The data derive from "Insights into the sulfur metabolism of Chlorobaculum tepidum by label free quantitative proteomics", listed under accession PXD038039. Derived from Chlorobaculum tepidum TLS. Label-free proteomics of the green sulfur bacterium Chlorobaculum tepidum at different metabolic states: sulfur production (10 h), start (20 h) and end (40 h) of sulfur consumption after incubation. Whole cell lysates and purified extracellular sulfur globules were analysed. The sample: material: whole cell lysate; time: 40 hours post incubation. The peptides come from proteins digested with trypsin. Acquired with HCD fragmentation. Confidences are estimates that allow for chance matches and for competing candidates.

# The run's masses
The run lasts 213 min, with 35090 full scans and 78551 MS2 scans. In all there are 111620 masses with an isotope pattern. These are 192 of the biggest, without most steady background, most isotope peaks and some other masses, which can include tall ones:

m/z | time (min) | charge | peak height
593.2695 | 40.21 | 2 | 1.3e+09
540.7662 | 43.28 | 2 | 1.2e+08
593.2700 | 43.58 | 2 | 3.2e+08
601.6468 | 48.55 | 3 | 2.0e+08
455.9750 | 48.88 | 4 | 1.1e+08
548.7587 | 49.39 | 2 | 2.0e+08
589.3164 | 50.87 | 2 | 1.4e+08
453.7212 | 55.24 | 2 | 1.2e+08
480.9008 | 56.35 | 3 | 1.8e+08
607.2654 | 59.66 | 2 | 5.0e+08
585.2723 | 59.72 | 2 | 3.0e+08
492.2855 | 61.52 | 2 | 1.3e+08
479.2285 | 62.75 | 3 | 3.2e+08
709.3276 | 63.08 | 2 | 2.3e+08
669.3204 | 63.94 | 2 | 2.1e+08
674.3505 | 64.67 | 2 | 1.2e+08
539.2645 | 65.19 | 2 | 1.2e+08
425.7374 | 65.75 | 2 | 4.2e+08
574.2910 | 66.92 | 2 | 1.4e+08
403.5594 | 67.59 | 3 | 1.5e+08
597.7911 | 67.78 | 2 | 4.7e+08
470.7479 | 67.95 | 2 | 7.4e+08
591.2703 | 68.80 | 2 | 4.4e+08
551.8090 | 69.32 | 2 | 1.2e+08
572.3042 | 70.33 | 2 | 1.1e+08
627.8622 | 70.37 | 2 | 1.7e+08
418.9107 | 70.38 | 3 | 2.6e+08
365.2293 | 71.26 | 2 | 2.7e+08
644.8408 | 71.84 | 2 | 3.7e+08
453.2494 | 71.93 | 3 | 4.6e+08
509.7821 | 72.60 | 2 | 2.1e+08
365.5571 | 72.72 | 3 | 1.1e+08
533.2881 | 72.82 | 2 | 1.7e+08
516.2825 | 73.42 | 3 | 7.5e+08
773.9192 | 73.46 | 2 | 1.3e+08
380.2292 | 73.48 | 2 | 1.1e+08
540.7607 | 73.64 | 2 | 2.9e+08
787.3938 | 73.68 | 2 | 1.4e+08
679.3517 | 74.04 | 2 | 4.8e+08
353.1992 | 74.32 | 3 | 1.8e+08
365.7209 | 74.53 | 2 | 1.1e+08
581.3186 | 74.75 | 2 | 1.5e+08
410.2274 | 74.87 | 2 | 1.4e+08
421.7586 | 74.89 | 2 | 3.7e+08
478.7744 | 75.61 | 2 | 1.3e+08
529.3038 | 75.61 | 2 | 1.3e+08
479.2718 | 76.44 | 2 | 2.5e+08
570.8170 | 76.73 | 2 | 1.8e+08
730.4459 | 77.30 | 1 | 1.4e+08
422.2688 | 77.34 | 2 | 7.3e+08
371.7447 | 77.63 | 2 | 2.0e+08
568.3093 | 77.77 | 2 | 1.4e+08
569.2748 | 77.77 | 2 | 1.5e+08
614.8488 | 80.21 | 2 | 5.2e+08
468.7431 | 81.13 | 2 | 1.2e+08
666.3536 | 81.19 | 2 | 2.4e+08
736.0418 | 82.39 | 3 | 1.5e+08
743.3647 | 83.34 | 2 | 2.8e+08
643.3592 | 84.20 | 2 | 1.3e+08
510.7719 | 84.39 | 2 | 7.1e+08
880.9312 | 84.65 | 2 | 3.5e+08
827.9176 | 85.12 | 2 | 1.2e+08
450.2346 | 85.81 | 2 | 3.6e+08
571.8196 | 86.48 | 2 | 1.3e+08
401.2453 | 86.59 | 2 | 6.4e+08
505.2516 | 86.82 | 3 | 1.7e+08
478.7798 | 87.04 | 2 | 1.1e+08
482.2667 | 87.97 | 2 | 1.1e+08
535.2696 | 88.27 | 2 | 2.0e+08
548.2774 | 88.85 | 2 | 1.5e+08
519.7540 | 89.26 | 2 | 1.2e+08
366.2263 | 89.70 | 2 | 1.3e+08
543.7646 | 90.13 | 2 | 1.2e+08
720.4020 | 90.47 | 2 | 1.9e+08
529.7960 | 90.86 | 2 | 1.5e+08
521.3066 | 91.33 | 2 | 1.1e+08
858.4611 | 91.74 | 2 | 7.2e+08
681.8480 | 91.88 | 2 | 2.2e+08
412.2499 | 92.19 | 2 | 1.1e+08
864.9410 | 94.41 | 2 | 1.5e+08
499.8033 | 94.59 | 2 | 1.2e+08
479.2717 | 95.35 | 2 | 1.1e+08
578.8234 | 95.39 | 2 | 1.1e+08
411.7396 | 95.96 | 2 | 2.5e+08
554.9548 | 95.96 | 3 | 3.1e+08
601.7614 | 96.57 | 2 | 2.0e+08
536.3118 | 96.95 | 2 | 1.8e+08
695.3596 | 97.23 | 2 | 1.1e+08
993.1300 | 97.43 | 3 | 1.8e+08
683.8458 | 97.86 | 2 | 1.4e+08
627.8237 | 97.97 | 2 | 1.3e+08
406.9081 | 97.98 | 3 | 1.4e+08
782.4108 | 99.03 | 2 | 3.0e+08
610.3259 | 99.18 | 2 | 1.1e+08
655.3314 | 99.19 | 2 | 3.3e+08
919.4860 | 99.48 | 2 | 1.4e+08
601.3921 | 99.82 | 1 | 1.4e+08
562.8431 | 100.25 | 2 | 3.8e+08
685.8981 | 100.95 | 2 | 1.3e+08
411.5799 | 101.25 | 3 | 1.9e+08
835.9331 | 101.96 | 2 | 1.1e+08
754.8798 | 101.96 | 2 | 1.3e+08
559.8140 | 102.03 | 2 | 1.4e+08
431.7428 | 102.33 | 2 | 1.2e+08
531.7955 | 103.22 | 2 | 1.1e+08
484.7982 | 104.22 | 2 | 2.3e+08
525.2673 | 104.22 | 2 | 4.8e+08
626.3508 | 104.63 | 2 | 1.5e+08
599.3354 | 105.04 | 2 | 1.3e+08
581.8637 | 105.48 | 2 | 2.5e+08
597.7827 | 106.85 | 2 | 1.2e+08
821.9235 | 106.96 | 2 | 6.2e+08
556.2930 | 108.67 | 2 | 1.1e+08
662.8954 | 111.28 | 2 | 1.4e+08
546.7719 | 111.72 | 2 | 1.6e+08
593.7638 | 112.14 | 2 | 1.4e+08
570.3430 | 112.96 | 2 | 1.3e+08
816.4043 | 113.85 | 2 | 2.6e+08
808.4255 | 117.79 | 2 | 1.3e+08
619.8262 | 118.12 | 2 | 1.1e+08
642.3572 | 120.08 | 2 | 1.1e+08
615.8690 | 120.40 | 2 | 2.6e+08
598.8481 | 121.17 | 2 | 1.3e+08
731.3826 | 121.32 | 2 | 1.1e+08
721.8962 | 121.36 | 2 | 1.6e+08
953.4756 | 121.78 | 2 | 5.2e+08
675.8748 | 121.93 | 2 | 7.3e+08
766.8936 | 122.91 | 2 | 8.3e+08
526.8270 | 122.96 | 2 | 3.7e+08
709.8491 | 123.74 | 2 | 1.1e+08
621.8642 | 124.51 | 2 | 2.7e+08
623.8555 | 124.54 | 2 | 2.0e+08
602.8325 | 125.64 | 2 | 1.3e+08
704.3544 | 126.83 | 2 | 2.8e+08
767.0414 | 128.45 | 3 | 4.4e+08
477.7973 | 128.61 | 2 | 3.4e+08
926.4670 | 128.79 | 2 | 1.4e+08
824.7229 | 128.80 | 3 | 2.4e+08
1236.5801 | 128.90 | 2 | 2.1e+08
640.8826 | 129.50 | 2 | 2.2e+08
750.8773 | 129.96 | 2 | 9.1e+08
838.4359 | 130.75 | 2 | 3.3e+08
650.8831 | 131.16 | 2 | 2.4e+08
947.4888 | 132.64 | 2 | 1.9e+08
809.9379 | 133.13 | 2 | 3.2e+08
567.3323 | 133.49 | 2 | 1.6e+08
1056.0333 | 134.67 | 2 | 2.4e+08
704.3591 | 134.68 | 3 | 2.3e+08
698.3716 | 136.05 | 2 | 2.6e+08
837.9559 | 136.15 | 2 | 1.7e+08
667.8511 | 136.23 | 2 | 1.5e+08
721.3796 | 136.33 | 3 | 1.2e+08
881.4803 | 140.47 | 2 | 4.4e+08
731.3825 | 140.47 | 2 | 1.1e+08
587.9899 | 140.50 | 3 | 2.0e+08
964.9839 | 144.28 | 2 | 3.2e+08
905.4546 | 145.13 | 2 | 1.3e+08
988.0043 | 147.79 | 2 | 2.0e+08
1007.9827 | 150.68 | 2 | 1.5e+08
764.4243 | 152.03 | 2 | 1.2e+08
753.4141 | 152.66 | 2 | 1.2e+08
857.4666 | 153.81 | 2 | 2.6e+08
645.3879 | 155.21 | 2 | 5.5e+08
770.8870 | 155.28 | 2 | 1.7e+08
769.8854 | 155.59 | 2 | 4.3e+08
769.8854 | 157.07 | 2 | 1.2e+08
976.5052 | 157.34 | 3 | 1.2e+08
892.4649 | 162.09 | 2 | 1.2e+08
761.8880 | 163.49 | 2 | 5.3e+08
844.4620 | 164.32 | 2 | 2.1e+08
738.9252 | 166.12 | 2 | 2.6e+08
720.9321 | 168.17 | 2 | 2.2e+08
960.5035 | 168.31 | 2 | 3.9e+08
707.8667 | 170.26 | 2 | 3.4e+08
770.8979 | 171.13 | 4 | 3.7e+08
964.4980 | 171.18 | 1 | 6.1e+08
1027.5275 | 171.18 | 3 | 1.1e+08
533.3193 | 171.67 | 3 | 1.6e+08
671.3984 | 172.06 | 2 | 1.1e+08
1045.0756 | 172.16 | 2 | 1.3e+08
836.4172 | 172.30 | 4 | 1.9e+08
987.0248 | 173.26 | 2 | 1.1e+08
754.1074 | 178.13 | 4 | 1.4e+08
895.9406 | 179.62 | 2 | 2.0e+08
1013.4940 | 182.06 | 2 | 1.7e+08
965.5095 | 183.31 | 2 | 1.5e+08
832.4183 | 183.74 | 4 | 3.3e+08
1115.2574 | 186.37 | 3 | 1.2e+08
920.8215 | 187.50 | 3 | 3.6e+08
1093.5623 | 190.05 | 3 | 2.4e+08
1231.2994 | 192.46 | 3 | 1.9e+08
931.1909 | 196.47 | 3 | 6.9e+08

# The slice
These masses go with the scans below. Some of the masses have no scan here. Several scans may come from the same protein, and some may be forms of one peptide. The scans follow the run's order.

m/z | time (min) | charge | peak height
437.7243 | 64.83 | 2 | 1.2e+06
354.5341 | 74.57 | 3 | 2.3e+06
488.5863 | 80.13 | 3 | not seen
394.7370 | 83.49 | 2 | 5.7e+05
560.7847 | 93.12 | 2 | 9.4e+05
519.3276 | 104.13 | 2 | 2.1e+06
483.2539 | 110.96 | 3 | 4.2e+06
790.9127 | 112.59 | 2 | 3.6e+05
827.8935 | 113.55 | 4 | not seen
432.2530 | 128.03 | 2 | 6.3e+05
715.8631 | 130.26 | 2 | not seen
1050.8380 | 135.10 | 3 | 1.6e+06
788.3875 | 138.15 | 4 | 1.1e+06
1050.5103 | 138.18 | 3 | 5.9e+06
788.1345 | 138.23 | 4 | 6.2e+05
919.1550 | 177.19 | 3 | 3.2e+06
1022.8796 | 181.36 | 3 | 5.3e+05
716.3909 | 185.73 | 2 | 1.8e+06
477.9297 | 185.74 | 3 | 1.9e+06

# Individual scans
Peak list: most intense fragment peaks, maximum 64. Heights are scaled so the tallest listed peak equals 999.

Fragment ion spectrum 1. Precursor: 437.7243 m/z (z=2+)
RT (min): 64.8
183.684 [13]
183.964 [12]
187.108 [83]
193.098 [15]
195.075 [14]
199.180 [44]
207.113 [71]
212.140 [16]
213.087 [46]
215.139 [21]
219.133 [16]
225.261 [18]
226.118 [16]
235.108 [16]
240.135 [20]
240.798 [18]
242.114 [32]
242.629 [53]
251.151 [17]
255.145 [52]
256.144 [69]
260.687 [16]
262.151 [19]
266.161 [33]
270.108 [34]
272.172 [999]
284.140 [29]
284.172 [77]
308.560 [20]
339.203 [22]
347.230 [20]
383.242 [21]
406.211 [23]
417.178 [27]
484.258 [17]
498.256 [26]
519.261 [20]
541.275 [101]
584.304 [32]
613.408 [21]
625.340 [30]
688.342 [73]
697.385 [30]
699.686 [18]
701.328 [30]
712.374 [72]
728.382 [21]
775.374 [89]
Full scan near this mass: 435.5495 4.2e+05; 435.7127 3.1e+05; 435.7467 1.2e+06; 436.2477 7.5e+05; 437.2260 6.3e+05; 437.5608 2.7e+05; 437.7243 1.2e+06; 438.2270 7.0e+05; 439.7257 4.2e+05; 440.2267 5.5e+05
Assignment: VSFGPDPR
Probability correct: 99%
Peak identities: [(272.172, "y2"), (541.275, "y5"), (775.374, "y7"), (187.108, "b2"), (688.342, "y6"), (207.113, "internal SF-CO"), (242.629, "y4²⁺"), (255.145, "y2-NH3"), (213.087, "internal PD"), (270.108, "internal GPD"), (417.178, "internal FGPD"), (235.108, "internal SF")]

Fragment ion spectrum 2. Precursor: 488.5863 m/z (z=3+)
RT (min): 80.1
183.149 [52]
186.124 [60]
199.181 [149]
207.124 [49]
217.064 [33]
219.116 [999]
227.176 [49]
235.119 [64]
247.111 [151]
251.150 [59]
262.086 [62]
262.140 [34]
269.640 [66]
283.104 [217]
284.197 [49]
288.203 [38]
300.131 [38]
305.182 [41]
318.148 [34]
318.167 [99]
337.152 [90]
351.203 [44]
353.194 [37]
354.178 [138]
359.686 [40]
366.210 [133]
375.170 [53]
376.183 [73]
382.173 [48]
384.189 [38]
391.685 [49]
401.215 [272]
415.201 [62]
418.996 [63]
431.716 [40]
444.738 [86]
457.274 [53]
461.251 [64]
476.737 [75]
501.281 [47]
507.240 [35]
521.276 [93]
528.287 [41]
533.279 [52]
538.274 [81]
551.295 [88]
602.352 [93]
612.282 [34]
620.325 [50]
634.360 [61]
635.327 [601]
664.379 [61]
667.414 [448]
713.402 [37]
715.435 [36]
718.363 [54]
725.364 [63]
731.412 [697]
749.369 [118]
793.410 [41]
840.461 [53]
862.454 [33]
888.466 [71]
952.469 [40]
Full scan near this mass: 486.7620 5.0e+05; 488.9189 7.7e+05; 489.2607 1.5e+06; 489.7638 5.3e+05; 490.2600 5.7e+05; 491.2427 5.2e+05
Assignment: QGNVLGLM[Oxidation]PHPER
Probability correct: 99%
Peak identities: [(635.327, "y5"), (401.215, "y3"), (283.104, "b3-NH3"), (318.167, "y5²⁺"), (551.295, "b6-H2O"), (444.738, "y8-CH4SO²⁺"), (538.274, "y4"), (476.737, "y8²⁺"), (888.466, "y8-CH4SO"), (269.640, "y4²⁺"), (415.201, "internal GLM[Oxidation]P"), (664.379, "b7-H2O"), (718.363, "y6-CH4SO"), (533.279, "y9²⁺"), (284.197, "internal LGL"), (391.685, "y6²⁺"), (382.173, "b4-NH3"), (501.281, "y9-CH4SO²⁺"), (359.686, "y6-CH4SO²⁺"), (952.469, "y8"), (300.131, "b3"), (384.189, "y3-NH3"), (318.148, "internal GLM[Oxidation]")]
Likely also present: LLELSDASK, charge 2, m/z 488.27; its peaks: b2 227.176, y3 305.182, y5 507.240, y6 620.325, y7 749.369, y8 862.454

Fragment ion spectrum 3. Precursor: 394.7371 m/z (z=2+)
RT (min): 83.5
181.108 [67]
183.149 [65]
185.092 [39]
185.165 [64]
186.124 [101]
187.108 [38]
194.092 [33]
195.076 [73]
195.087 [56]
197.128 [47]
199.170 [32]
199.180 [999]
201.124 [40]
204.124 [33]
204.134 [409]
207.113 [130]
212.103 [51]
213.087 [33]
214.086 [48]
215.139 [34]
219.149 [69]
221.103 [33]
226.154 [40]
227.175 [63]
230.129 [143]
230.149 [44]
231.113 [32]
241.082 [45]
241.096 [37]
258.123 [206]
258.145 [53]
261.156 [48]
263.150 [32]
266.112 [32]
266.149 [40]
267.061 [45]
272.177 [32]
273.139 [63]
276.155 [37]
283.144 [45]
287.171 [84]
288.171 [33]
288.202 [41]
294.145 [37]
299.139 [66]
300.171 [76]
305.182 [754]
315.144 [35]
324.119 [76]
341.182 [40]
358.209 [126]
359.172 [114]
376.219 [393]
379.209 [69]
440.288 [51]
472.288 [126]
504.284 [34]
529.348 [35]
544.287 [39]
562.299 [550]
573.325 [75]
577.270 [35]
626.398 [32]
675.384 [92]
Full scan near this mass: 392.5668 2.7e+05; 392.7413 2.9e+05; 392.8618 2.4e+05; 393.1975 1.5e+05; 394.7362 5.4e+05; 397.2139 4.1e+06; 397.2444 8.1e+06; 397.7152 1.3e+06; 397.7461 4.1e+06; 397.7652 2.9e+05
Assignment: LIWATGK
Probability correct: 99%
Peak identities: [(199.180, "a2"), (305.182, "y3"), (562.299, "y5"), (204.134, "y2"), (376.219, "y4"), (258.123, "internal WA"), (230.129, "internal WA-CO"), (358.209, "y4-H2O"), (359.172, "internal WAT"), (186.124, "y2-H2O"), (675.384, "y6"), (287.171, "y3-H2O"), (300.171, "internal IW"), (273.139, "y5-NH3²⁺"), (227.175, "b2"), (544.287, "y5-H2O"), (187.108, "y2-NH3"), (272.177, "internal IW-CO")]

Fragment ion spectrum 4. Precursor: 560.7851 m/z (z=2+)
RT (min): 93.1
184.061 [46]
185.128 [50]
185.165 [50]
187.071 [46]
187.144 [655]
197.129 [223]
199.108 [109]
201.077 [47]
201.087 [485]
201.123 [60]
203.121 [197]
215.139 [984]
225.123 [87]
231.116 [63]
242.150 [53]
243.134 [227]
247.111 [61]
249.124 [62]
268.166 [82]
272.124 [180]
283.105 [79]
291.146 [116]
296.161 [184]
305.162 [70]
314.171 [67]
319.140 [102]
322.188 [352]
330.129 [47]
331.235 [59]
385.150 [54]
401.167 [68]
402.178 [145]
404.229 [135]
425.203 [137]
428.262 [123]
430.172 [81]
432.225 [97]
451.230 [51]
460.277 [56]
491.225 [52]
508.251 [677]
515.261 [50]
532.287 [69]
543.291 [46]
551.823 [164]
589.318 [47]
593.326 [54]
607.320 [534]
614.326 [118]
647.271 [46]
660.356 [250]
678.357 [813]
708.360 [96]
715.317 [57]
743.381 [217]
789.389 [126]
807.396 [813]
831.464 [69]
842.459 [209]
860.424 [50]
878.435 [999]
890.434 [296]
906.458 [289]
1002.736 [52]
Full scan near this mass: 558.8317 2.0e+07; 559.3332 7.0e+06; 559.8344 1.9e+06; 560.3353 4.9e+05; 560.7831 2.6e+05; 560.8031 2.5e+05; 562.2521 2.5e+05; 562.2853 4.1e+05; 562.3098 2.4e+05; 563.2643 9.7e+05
Assignment: ELAEAVGEFR
Probability correct: 99%
Peak identities: [(878.435, "y8"), (215.139, "a2"), (807.396, "y7"), (678.357, "y6"), (508.251, "y4"), (607.320, "y5"), (201.087, "internal AE"), (322.188, "y2"), (243.134, "b2"), (296.161, "b3-H2O"), (272.124, "internal AEA"), (425.203, "b4-H2O"), (789.389, "y7-H2O"), (225.123, "b2-H2O"), (305.162, "y2-NH3"), (314.171, "b3"), (491.225, "y4-NH3"), (451.230, "y3"), (185.128, "internal LA"), (860.424, "y8-H2O"), (187.071, "internal GE")]

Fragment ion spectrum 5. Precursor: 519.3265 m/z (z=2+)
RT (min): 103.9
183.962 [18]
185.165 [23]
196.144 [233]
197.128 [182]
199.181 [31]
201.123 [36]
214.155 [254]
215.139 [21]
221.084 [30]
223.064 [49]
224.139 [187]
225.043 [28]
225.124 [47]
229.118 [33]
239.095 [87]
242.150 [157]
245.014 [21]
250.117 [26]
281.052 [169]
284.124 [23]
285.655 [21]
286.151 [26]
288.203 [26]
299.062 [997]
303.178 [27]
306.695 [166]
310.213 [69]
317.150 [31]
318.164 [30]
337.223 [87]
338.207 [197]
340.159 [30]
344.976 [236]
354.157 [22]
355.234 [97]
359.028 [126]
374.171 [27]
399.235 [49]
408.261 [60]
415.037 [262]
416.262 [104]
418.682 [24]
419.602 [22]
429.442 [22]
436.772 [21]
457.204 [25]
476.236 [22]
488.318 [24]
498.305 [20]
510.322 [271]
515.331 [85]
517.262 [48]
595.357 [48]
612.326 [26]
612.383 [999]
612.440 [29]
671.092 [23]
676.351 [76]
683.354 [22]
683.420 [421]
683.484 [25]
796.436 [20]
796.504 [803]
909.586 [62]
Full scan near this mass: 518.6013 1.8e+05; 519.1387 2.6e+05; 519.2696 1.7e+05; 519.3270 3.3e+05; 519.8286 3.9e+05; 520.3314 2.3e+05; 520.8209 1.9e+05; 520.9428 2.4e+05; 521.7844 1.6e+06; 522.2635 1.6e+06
Assignment: QLLAPVIQR
Probability correct: 99%
Peak identities: [(612.383, "y5"), (796.504, "y7"), (683.420, "y6"), (510.322, "precursor-H2O²⁺"), (214.155, "a2"), (338.207, "b3-NH3"), (224.139, "b2-H2O"), (197.128, "internal PV"), (306.695, "y5²⁺"), (242.150, "b2"), (416.262, "y3"), (355.234, "b3"), (337.223, "b3-H2O"), (515.331, "y4"), (310.213, "internal PVI"), (909.586, "y8"), (408.261, "b4-H2O"), (399.235, "y3-NH3"), (595.357, "y5-NH3"), (225.124, "b2-NH3"), (303.178, "y2"), (286.151, "y2-NH3"), (498.305, "y4-NH3")]

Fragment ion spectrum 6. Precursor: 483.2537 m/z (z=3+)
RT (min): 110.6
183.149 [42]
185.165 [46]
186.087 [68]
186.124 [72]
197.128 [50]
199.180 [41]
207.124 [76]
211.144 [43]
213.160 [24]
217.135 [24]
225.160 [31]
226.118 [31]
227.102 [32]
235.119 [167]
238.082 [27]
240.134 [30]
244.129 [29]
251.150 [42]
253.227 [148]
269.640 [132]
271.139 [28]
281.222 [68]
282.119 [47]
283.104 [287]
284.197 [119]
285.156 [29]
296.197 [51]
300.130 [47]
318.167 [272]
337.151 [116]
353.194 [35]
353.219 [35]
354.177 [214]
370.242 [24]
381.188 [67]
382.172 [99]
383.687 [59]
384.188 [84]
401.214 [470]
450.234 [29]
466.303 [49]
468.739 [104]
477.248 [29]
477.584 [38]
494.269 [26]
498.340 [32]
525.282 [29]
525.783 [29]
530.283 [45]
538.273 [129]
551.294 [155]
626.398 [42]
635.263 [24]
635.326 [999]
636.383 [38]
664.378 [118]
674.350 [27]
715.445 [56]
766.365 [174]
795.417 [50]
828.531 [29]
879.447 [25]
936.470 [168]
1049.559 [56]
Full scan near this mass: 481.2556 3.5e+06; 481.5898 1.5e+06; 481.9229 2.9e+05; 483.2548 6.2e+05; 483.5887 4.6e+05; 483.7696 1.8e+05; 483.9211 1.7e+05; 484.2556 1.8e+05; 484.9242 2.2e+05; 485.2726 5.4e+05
Compared with scan 2, this peptide measures about 16.00 Da lighter. Shared peaks include scan 2's b3, y3, y4, y4²⁺, y5 and y5²⁺. Moved by the same mass, divided by the ion's charge: scan 2's y6²⁺ to 383.687, y8 to 936.470, y8²⁺ to 468.739, y9²⁺ to 525.282.
Assignment: QGNVLGLMPHPER
Probability correct: 99%
Peak identities: [(635.326, "y5"), (401.214, "y3"), (283.104, "b3-NH3"), (318.167, "y5²⁺"), (766.365, "y6"), (936.470, "y8"), (235.119, "internal PH"), (551.294, "b6-H2O"), (269.640, "y4²⁺"), (538.273, "y4"), (284.197, "internal LGL"), (664.378, "b7-H2O"), (468.739, "y8²⁺"), (382.172, "b4-NH3"), (384.188, "y3-NH3"), (207.124, "internal PH-CO"), (186.087, "b2"), (381.188, "b4-H2O"), (383.687, "y6²⁺"), (1049.559, "y9"), (795.417, "b8-H2O"), (282.119, "b3-H2O"), (300.130, "b3"), (185.165, "internal VL-CO"), (477.584, "precursor-NH3³⁺"), (227.102, "internal PE"), (477.248, "precursor-H2O³⁺"), (525.783, "y9²⁺ iso1"), (525.282, "y9²⁺"), (271.139, "internal GNV"), (494.269, "b5-H2O"), (879.447, "y7"), (213.160, "internal VL")]

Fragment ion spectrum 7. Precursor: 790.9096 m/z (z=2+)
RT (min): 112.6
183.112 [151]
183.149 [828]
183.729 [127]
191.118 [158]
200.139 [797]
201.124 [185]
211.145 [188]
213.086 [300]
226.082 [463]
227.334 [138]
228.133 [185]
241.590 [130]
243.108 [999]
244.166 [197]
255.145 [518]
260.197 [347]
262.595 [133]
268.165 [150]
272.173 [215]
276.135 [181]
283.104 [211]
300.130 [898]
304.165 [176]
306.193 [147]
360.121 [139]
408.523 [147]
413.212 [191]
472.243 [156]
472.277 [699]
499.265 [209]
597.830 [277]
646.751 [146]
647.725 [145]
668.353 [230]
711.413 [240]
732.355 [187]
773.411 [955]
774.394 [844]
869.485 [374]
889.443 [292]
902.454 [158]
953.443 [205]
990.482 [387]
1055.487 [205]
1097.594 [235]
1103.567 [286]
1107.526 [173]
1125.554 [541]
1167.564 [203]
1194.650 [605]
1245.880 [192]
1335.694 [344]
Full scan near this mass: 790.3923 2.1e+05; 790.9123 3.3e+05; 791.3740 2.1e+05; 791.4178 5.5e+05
Assignment: [Gln->pyro-Glu]-QGAFPDLSAPRPVDK
Probability correct: 90%
Peak identities: [(1194.650, "y11"), (869.485, "y8"), (597.830, "y11²⁺"), (711.413, "y6"), (1097.594, "y10")]
Likely also present: NQGIITGNYM[Oxidation]PDLK, charge 2, m/z 790.39; its peaks: b2 243.108, y2 260.197, b3 300.130, b4 413.212, y4 472.277, y8 953.443

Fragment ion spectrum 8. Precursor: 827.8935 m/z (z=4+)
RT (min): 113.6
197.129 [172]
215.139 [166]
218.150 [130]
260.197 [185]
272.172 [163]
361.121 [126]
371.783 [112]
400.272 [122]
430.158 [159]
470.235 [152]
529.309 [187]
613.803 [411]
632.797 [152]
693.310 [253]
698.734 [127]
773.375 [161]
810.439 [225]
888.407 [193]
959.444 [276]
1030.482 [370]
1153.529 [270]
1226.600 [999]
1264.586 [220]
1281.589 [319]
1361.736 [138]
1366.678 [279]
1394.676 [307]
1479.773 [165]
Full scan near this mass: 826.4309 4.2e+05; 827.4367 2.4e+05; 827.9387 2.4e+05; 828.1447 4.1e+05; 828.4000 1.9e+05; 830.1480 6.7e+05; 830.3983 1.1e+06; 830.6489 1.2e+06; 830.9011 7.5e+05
Assignment: EILQEHEEQQYLAADGDLPVAADEDEKPR
Probability correct: 90%
Peak identities: [(1226.600, "y11"), (613.803, "y11²⁺"), (1030.482, "y9"), (959.444, "y8"), (1264.586, "b10"), (888.407, "y7"), (529.309, "y4"), (197.129, "internal PV"), (215.139, "a2"), (272.172, "y2"), (773.375, "y6"), (632.797, "b10²⁺"), (400.272, "y3")]

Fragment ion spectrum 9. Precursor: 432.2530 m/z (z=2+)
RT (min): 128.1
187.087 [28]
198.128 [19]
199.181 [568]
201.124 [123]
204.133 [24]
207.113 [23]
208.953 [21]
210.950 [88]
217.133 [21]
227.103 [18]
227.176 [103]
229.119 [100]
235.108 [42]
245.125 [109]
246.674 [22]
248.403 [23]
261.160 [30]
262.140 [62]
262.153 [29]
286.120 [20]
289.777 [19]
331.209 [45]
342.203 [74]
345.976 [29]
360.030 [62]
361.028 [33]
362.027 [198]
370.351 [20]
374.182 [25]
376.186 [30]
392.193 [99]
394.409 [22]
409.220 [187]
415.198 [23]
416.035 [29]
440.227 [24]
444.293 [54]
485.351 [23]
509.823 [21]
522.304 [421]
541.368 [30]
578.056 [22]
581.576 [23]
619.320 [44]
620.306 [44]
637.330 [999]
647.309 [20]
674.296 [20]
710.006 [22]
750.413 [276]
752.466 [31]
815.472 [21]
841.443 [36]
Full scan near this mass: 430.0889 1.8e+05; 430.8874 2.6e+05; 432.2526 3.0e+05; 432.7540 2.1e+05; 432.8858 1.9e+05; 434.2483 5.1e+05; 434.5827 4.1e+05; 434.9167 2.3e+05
Assignment: LLDIFSR
Probability correct: 99%
Peak identities: [(637.330, "y5"), (199.181, "a2"), (522.304, "y4"), (750.413, "y6"), (409.220, "y3"), (201.124, "internal LD-CO"), (245.125, "y2-NH3"), (227.176, "b2"), (229.119, "internal LD"), (392.193, "y3-NH3"), (342.203, "b3"), (619.320, "y5-H2O"), (620.306, "y5-NH3"), (235.108, "internal FS"), (376.186, "internal DIF"), (261.160, "internal IF"), (262.153, "y2"), (207.113, "internal FS-CO")]
Likely also present: KSIVLPNVLVGR, charge 3, m/z 432.28; its peaks: y3 331.209, y4 444.293, b5 541.368, b7 752.466

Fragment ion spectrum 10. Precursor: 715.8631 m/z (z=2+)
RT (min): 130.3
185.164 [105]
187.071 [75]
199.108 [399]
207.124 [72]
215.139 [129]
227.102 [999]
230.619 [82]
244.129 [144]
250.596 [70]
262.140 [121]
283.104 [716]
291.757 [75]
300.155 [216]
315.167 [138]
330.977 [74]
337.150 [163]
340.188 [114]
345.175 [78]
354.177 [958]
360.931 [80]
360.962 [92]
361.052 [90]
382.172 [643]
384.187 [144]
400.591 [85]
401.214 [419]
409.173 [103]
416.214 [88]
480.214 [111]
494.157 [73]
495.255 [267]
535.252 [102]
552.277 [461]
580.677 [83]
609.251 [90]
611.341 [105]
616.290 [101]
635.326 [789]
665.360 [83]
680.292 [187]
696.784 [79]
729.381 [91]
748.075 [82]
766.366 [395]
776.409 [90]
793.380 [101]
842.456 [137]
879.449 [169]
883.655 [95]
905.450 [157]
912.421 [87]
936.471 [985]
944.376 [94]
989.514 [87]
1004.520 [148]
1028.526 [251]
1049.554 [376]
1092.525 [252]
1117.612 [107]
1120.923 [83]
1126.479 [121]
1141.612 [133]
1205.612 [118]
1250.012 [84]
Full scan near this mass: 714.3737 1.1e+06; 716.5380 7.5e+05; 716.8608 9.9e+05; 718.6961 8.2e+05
Against scan 6, this peptide measures about 17.03 Da lighter. The peaks in common include scan 6's y3, y5, y6, y7, y8 and y9. Moved by the same mass: that scan's b3 to 283.104.
Assignment: [Gln->pyro-Glu]-QGNVLGLMPHPER
Probability correct: 99%
Peak identities: [(227.102, "internal PE"), (936.471, "y8"), (354.177, "a4"), (635.326, "y5"), (283.104, "b3"), (382.172, "b4"), (552.277, "b6"), (401.214, "y3"), (199.108, "internal PE-CO"), (766.366, "y6"), (1049.554, "y9"), (495.255, "b5"), (879.449, "y7"), (384.187, "y3-NH3"), (535.252, "b6-NH3"), (665.360, "b7")]

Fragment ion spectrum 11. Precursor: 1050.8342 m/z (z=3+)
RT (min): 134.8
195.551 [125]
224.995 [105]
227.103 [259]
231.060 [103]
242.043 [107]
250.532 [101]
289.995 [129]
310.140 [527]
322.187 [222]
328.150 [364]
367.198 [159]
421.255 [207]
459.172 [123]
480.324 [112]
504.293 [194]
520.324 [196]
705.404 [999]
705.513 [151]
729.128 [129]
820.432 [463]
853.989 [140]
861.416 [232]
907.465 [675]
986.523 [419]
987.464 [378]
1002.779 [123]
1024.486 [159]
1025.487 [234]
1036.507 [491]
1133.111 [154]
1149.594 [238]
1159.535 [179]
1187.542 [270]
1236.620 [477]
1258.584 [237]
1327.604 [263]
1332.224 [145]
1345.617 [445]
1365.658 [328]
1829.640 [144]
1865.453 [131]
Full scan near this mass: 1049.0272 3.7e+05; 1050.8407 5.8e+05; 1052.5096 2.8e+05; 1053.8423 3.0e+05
Assignment: VPVAHGEGNYYASPETIESLESN[Deamidated]GQVVFR
Probability correct: 99%
Peak identities: [(705.404, "y6"), (907.465, "y8"), (310.140, "internal PET-H2O"), (1036.507, "y9"), (1236.620, "y11"), (820.432, "y7"), (1345.617, "b13"), (328.150, "internal PET"), (1365.658, "y12"), (1187.542, "b11"), (1327.604, "b13-H2O"), (227.103, "internal PE"), (1149.594, "y10"), (1258.584, "b12"), (861.416, "b9"), (322.187, "y2"), (421.255, "y3"), (520.324, "y4"), (504.293, "b5"), (1024.486, "b10")]

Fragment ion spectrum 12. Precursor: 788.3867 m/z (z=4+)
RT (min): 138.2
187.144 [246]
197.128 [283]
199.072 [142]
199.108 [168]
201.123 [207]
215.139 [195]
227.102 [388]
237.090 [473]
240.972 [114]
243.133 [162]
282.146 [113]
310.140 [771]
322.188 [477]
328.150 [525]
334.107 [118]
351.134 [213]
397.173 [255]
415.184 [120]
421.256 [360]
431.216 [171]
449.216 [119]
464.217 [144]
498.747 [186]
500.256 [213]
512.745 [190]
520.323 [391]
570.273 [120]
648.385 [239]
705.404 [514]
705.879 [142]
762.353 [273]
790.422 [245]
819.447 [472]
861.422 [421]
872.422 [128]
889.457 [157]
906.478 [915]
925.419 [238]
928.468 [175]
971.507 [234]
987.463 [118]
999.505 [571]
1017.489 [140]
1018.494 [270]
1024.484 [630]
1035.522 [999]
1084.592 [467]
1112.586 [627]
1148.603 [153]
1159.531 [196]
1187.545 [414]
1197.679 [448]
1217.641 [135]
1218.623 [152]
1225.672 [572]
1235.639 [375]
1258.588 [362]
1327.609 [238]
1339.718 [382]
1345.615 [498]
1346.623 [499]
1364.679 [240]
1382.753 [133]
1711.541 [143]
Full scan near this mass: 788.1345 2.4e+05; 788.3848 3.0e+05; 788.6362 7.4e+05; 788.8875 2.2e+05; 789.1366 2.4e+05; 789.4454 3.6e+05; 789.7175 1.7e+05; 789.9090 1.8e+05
Assignment: VPVAHGEGNYYASPETIESLESNGQVVFR at M+1
Probability correct: 99%
Peak identities: [(1035.522, "y9"), (906.478, "y8"), (310.140, "internal PET-H2O"), (1024.484, "b10"), (328.150, "internal PET"), (705.404, "y6"), (1346.623, "b13 iso1"), (1345.615, "b13"), (322.188, "y2"), (819.447, "y7"), (861.422, "b9"), (1187.545, "b11"), (520.323, "y4"), (227.102, "internal PE"), (1235.639, "y11"), (1258.588, "b12"), (421.256, "y3"), (197.128, "b2"), (1018.494, "y9-NH3"), (187.144, "internal TI-CO"), (1364.679, "y12"), (648.385, "y5"), (1327.609, "b13-H2O"), (201.123, "internal SL"), (215.139, "internal TI"), (512.745, "b10²⁺"), (431.216, "b9²⁺"), (199.108, "internal PE-CO"), (243.133, "internal IE"), (889.457, "y8-NH3"), (1148.603, "y10"), (1218.623, "y11-NH3"), (1017.489, "y28³⁺"), (415.184, "internal SPET"), (570.273, "internal PETIE")]

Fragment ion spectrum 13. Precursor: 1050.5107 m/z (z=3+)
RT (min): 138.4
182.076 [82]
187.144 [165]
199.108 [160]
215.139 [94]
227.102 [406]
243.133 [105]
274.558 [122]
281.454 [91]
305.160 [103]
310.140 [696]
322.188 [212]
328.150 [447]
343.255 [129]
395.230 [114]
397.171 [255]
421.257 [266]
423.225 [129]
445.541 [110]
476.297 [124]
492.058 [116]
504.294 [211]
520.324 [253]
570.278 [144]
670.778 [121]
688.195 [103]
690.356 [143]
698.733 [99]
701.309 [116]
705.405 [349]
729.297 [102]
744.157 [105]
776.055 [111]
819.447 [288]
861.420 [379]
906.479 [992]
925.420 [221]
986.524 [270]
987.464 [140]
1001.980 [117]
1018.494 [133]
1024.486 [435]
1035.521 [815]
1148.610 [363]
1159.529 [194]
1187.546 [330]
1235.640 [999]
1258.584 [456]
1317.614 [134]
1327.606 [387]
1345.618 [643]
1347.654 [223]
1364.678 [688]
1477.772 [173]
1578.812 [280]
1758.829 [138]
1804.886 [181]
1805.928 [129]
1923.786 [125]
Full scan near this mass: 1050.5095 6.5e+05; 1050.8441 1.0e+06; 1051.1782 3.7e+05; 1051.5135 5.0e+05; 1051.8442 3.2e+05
Relative to scan 11, the neutral mass is about 0.97 Da lighter. Recurring here: that scan's b10, b11, b12, b13, y2, y3, y4 and y6. Shifted by that mass: scan 11's y7 to 819.447, y8 to 906.479, y9 to 1035.521, y10 to 1148.610, y11 to 1235.640.
Assignment: VPVAHGEGNYYASPETIESLESNGQVVFR
Probability correct: 99%
Peak identities: [(1235.640, "y11"), (906.479, "y8"), (1035.521, "y9"), (310.140, "internal PET-H2O"), (1364.678, "y12"), (1345.618, "b13"), (1258.584, "b12"), (328.150, "internal PET"), (1024.486, "b10"), (227.102, "internal PE"), (1327.606, "b13-H2O"), (861.420, "b9"), (1148.610, "y10"), (705.405, "y6"), (1187.546, "b11"), (819.447, "y7"), (1578.812, "y14"), (421.257, "y3"), (520.324, "y4"), (1347.654, "y12-NH3"), (322.188, "y2"), (504.294, "b5"), (1477.772, "y13"), (187.144, "internal TI-CO"), (199.108, "internal PE-CO"), (570.278, "internal PETIE"), (690.356, "b7"), (1317.614, "a13"), (1018.494, "y9-NH3"), (476.297, "a5"), (243.133, "internal IE"), (305.160, "y2-NH3"), (215.139, "internal TI")]

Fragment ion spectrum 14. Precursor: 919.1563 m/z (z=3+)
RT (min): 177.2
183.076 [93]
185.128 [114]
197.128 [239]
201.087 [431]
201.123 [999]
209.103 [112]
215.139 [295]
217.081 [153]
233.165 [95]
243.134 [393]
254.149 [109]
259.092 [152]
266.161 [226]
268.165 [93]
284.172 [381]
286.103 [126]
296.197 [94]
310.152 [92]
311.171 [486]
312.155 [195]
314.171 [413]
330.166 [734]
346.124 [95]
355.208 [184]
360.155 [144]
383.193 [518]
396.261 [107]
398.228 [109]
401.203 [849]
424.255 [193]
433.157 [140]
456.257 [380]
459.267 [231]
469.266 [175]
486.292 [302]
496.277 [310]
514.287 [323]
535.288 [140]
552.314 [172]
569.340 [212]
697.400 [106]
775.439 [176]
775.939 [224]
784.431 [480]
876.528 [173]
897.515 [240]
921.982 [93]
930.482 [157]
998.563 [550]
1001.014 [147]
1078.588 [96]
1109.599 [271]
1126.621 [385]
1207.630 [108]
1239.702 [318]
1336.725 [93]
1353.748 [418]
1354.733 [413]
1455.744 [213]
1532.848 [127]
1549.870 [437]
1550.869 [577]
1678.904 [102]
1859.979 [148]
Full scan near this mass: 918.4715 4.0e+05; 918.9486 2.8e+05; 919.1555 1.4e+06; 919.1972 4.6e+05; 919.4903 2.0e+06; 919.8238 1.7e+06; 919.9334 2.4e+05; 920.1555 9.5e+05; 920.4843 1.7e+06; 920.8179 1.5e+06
Assignment: SLEALIFSSEEPVNLQTLSQITAHK
Probability correct: 99%
Peak identities: [(201.123, "b2"), (401.203, "b4"), (330.166, "b3"), (1550.869, "y14 iso1"), (998.563, "y9"), (383.193, "b4-H2O"), (311.171, "internal PVN"), (784.431, "y7"), (1549.870, "y14"), (201.087, "internal EA"), (1353.748, "y12"), (1126.621, "y10"), (284.172, "y2"), (456.257, "y4"), (514.287, "b5"), (1239.702, "y11"), (496.277, "b5-H2O"), (486.292, "a5"), (215.139, "internal TL"), (1109.599, "y10-NH3"), (897.515, "y8"), (197.128, "internal PV"), (266.161, "y2-H2O"), (775.939, "y14²⁺ iso1"), (569.340, "y5"), (312.155, "b3-H2O"), (424.255, "internal PVNL"), (355.208, "y3"), (775.439, "y14²⁺"), (552.314, "y5-NH3"), (217.081, "internal SE"), (259.092, "internal EE"), (433.157, "internal SSEE"), (1532.848, "y14-NH3"), (185.128, "internal AL"), (209.103, "internal AH"), (697.400, "y6"), (1678.904, "y15"), (346.124, "internal SEE"), (183.076, "internal EA-H2O"), (1336.725, "y12-NH3"), (310.152, "internal TAH")]
Likely also present: IEAELTEIPGIHTFESDTNFLIIR, charge 3, m/z 920.15; its peaks: b2 243.134, b3 314.171, y7 876.528, y9 1078.588, y10 1207.630, y12 1455.744

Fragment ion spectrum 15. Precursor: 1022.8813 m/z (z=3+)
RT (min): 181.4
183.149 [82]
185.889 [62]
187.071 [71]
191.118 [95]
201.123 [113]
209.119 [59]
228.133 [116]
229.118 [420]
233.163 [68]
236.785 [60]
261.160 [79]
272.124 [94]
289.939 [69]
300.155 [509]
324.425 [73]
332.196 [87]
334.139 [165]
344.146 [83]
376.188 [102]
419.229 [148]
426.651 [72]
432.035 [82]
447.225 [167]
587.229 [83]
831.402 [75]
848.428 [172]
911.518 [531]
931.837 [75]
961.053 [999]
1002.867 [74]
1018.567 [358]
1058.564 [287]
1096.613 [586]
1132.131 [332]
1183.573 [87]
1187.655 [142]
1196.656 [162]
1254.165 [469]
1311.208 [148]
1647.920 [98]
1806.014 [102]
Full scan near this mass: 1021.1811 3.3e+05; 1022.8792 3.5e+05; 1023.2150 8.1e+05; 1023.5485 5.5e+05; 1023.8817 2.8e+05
Assignment: IDAFIDEAGVDVPGINLLRPIPGTGVFDR
Probability correct: 90%
Peak identities: [(961.053, "y18²⁺"), (1096.613, "y21²⁺"), (911.518, "y17²⁺"), (300.155, "b3"), (1254.165, "y24²⁺"), (229.118, "b2"), (1018.567, "y19²⁺"), (1132.131, "y22²⁺"), (1058.564, "y10"), (848.428, "y8"), (447.225, "b4"), (334.139, "internal DAF"), (1196.656, "y23²⁺"), (419.229, "a4"), (1187.655, "y23-H2O²⁺"), (228.133, "internal IN"), (201.123, "a2"), (376.188, "y7²⁺"), (272.124, "internal GVD"), (332.196, "internal AFI"), (261.160, "internal FI"), (831.402, "y8-NH3"), (187.071, "internal DA"), (233.163, "internal FI-CO")]

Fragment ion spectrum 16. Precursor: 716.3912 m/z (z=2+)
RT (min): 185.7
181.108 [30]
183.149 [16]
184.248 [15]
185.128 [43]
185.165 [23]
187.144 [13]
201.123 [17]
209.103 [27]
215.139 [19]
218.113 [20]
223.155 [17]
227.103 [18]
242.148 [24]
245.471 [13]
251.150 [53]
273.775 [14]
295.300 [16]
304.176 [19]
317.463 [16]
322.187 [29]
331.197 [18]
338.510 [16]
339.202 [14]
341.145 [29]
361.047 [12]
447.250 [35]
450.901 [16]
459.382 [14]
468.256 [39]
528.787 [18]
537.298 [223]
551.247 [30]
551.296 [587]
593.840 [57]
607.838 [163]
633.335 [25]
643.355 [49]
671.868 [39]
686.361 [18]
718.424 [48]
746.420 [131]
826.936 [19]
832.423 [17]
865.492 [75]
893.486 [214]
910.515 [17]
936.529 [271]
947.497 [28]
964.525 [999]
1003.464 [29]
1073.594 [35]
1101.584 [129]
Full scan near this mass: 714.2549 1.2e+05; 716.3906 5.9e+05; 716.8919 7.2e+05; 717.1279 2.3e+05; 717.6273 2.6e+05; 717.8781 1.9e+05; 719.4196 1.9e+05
Assignment: RLFESLFAHLAGA
Probability correct: 99%
Peak identities: [(964.525, "b8"), (551.296, "b9²⁺"), (936.529, "a8"), (893.486, "b7"), (607.838, "b10²⁺"), (746.420, "b6"), (1101.584, "b9"), (865.492, "a7"), (251.150, "internal HL"), (643.355, "b11²⁺"), (718.424, "a6"), (185.128, "internal LA"), (468.256, "y5"), (671.868, "b12²⁺"), (447.250, "b7²⁺"), (1073.594, "a9"), (181.108, "internal AH-CO"), (322.187, "internal AHL"), (947.497, "b8-NH3"), (209.103, "internal AH"), (633.335, "b5"), (242.148, "internal LAG"), (218.113, "y3"), (331.197, "y4"), (686.361, "y7"), (223.155, "internal HL-CO"), (201.123, "internal SL")]

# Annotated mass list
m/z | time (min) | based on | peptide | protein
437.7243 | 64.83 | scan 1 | VSFGPDPR | RNA 2',3'-cyclic phosphodiesterase (Q8KET7)
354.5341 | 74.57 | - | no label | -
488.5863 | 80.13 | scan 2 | QGNVLGLM[Oxidation]PHPER | purQ
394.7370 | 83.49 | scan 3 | LIWATGK | RNA 2',3'-cyclic phosphodiesterase (Q8KET7)
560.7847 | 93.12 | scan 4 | ELAEAVGEFR | RNA 2',3'-cyclic phosphodiesterase (Q8KET7)
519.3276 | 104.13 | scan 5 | QLLAPVIQR | scpB
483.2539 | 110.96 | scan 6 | QGNVLGLMPHPER | purQ
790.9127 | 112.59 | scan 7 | [Gln->pyro-Glu]-QGAFPDLSAPRPVDK | Bche/P-methylase family protein (Q8KCC1)
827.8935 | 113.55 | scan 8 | EILQEHEEQQYLAADGDLPVAADEDEKPR | scpB
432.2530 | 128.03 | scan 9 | LLDIFSR | Bche/P-methylase family protein (Q8KCC1)
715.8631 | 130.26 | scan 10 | [Gln->pyro-Glu]-QGNVLGLMPHPER | purQ
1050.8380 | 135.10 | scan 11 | VPVAHGEGNYYASPETIESLESN[Deamidated]GQVVFR | purQ
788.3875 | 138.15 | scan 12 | VPVAHGEGNYYASPETIESLESNGQVVFR at M+1 | purQ
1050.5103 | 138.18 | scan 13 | VPVAHGEGNYYASPETIESLESNGQVVFR | purQ
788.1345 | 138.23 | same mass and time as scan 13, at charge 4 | VPVAHGEGNYYASPETIESLESNGQVVFR | purQ
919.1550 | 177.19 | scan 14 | SLEALIFSSEEPVNLQTLSQITAHK | scpB
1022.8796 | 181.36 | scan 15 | IDAFIDEAGVDVPGINLLRPIPGTGVFDR | Bche/P-methylase family protein (Q8KCC1)
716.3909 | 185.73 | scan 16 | RLFESLFAHLAGA | purQ
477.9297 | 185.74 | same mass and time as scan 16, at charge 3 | RLFESLFAHLAGA | purQ

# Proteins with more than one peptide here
- Scans 1, 3 and 4: 3 peptides of RNA 2',3'-cyclic phosphodiesterase (CT0595, Q8KET7). These scans cover residues 15-24, 77-84 and 88-94 of its 192 residues.
- Scans 2, 6, 10, 11, 12, 13 and 16: 3 peptides of Phosphoribosylformylglycinamidine synthase subunit PurQ (purQ, Q8KCS5). These scans cover residues 141-169, 197-209 and 222-234 of its 234 residues.
- Scans 5, 8 and 14: 3 peptides of Segregation and condensation protein B (scpB, Q8KF54). These scans cover residues 11-35, 82-90 and 176-204 of its 209 residues.
- Scans 7, 9 and 15: 3 peptides of Bche/P-methylase family protein (CT1502, Q8KCC1). These scans cover residues 123-137, 239-245 and 309-337 of its 434 residues.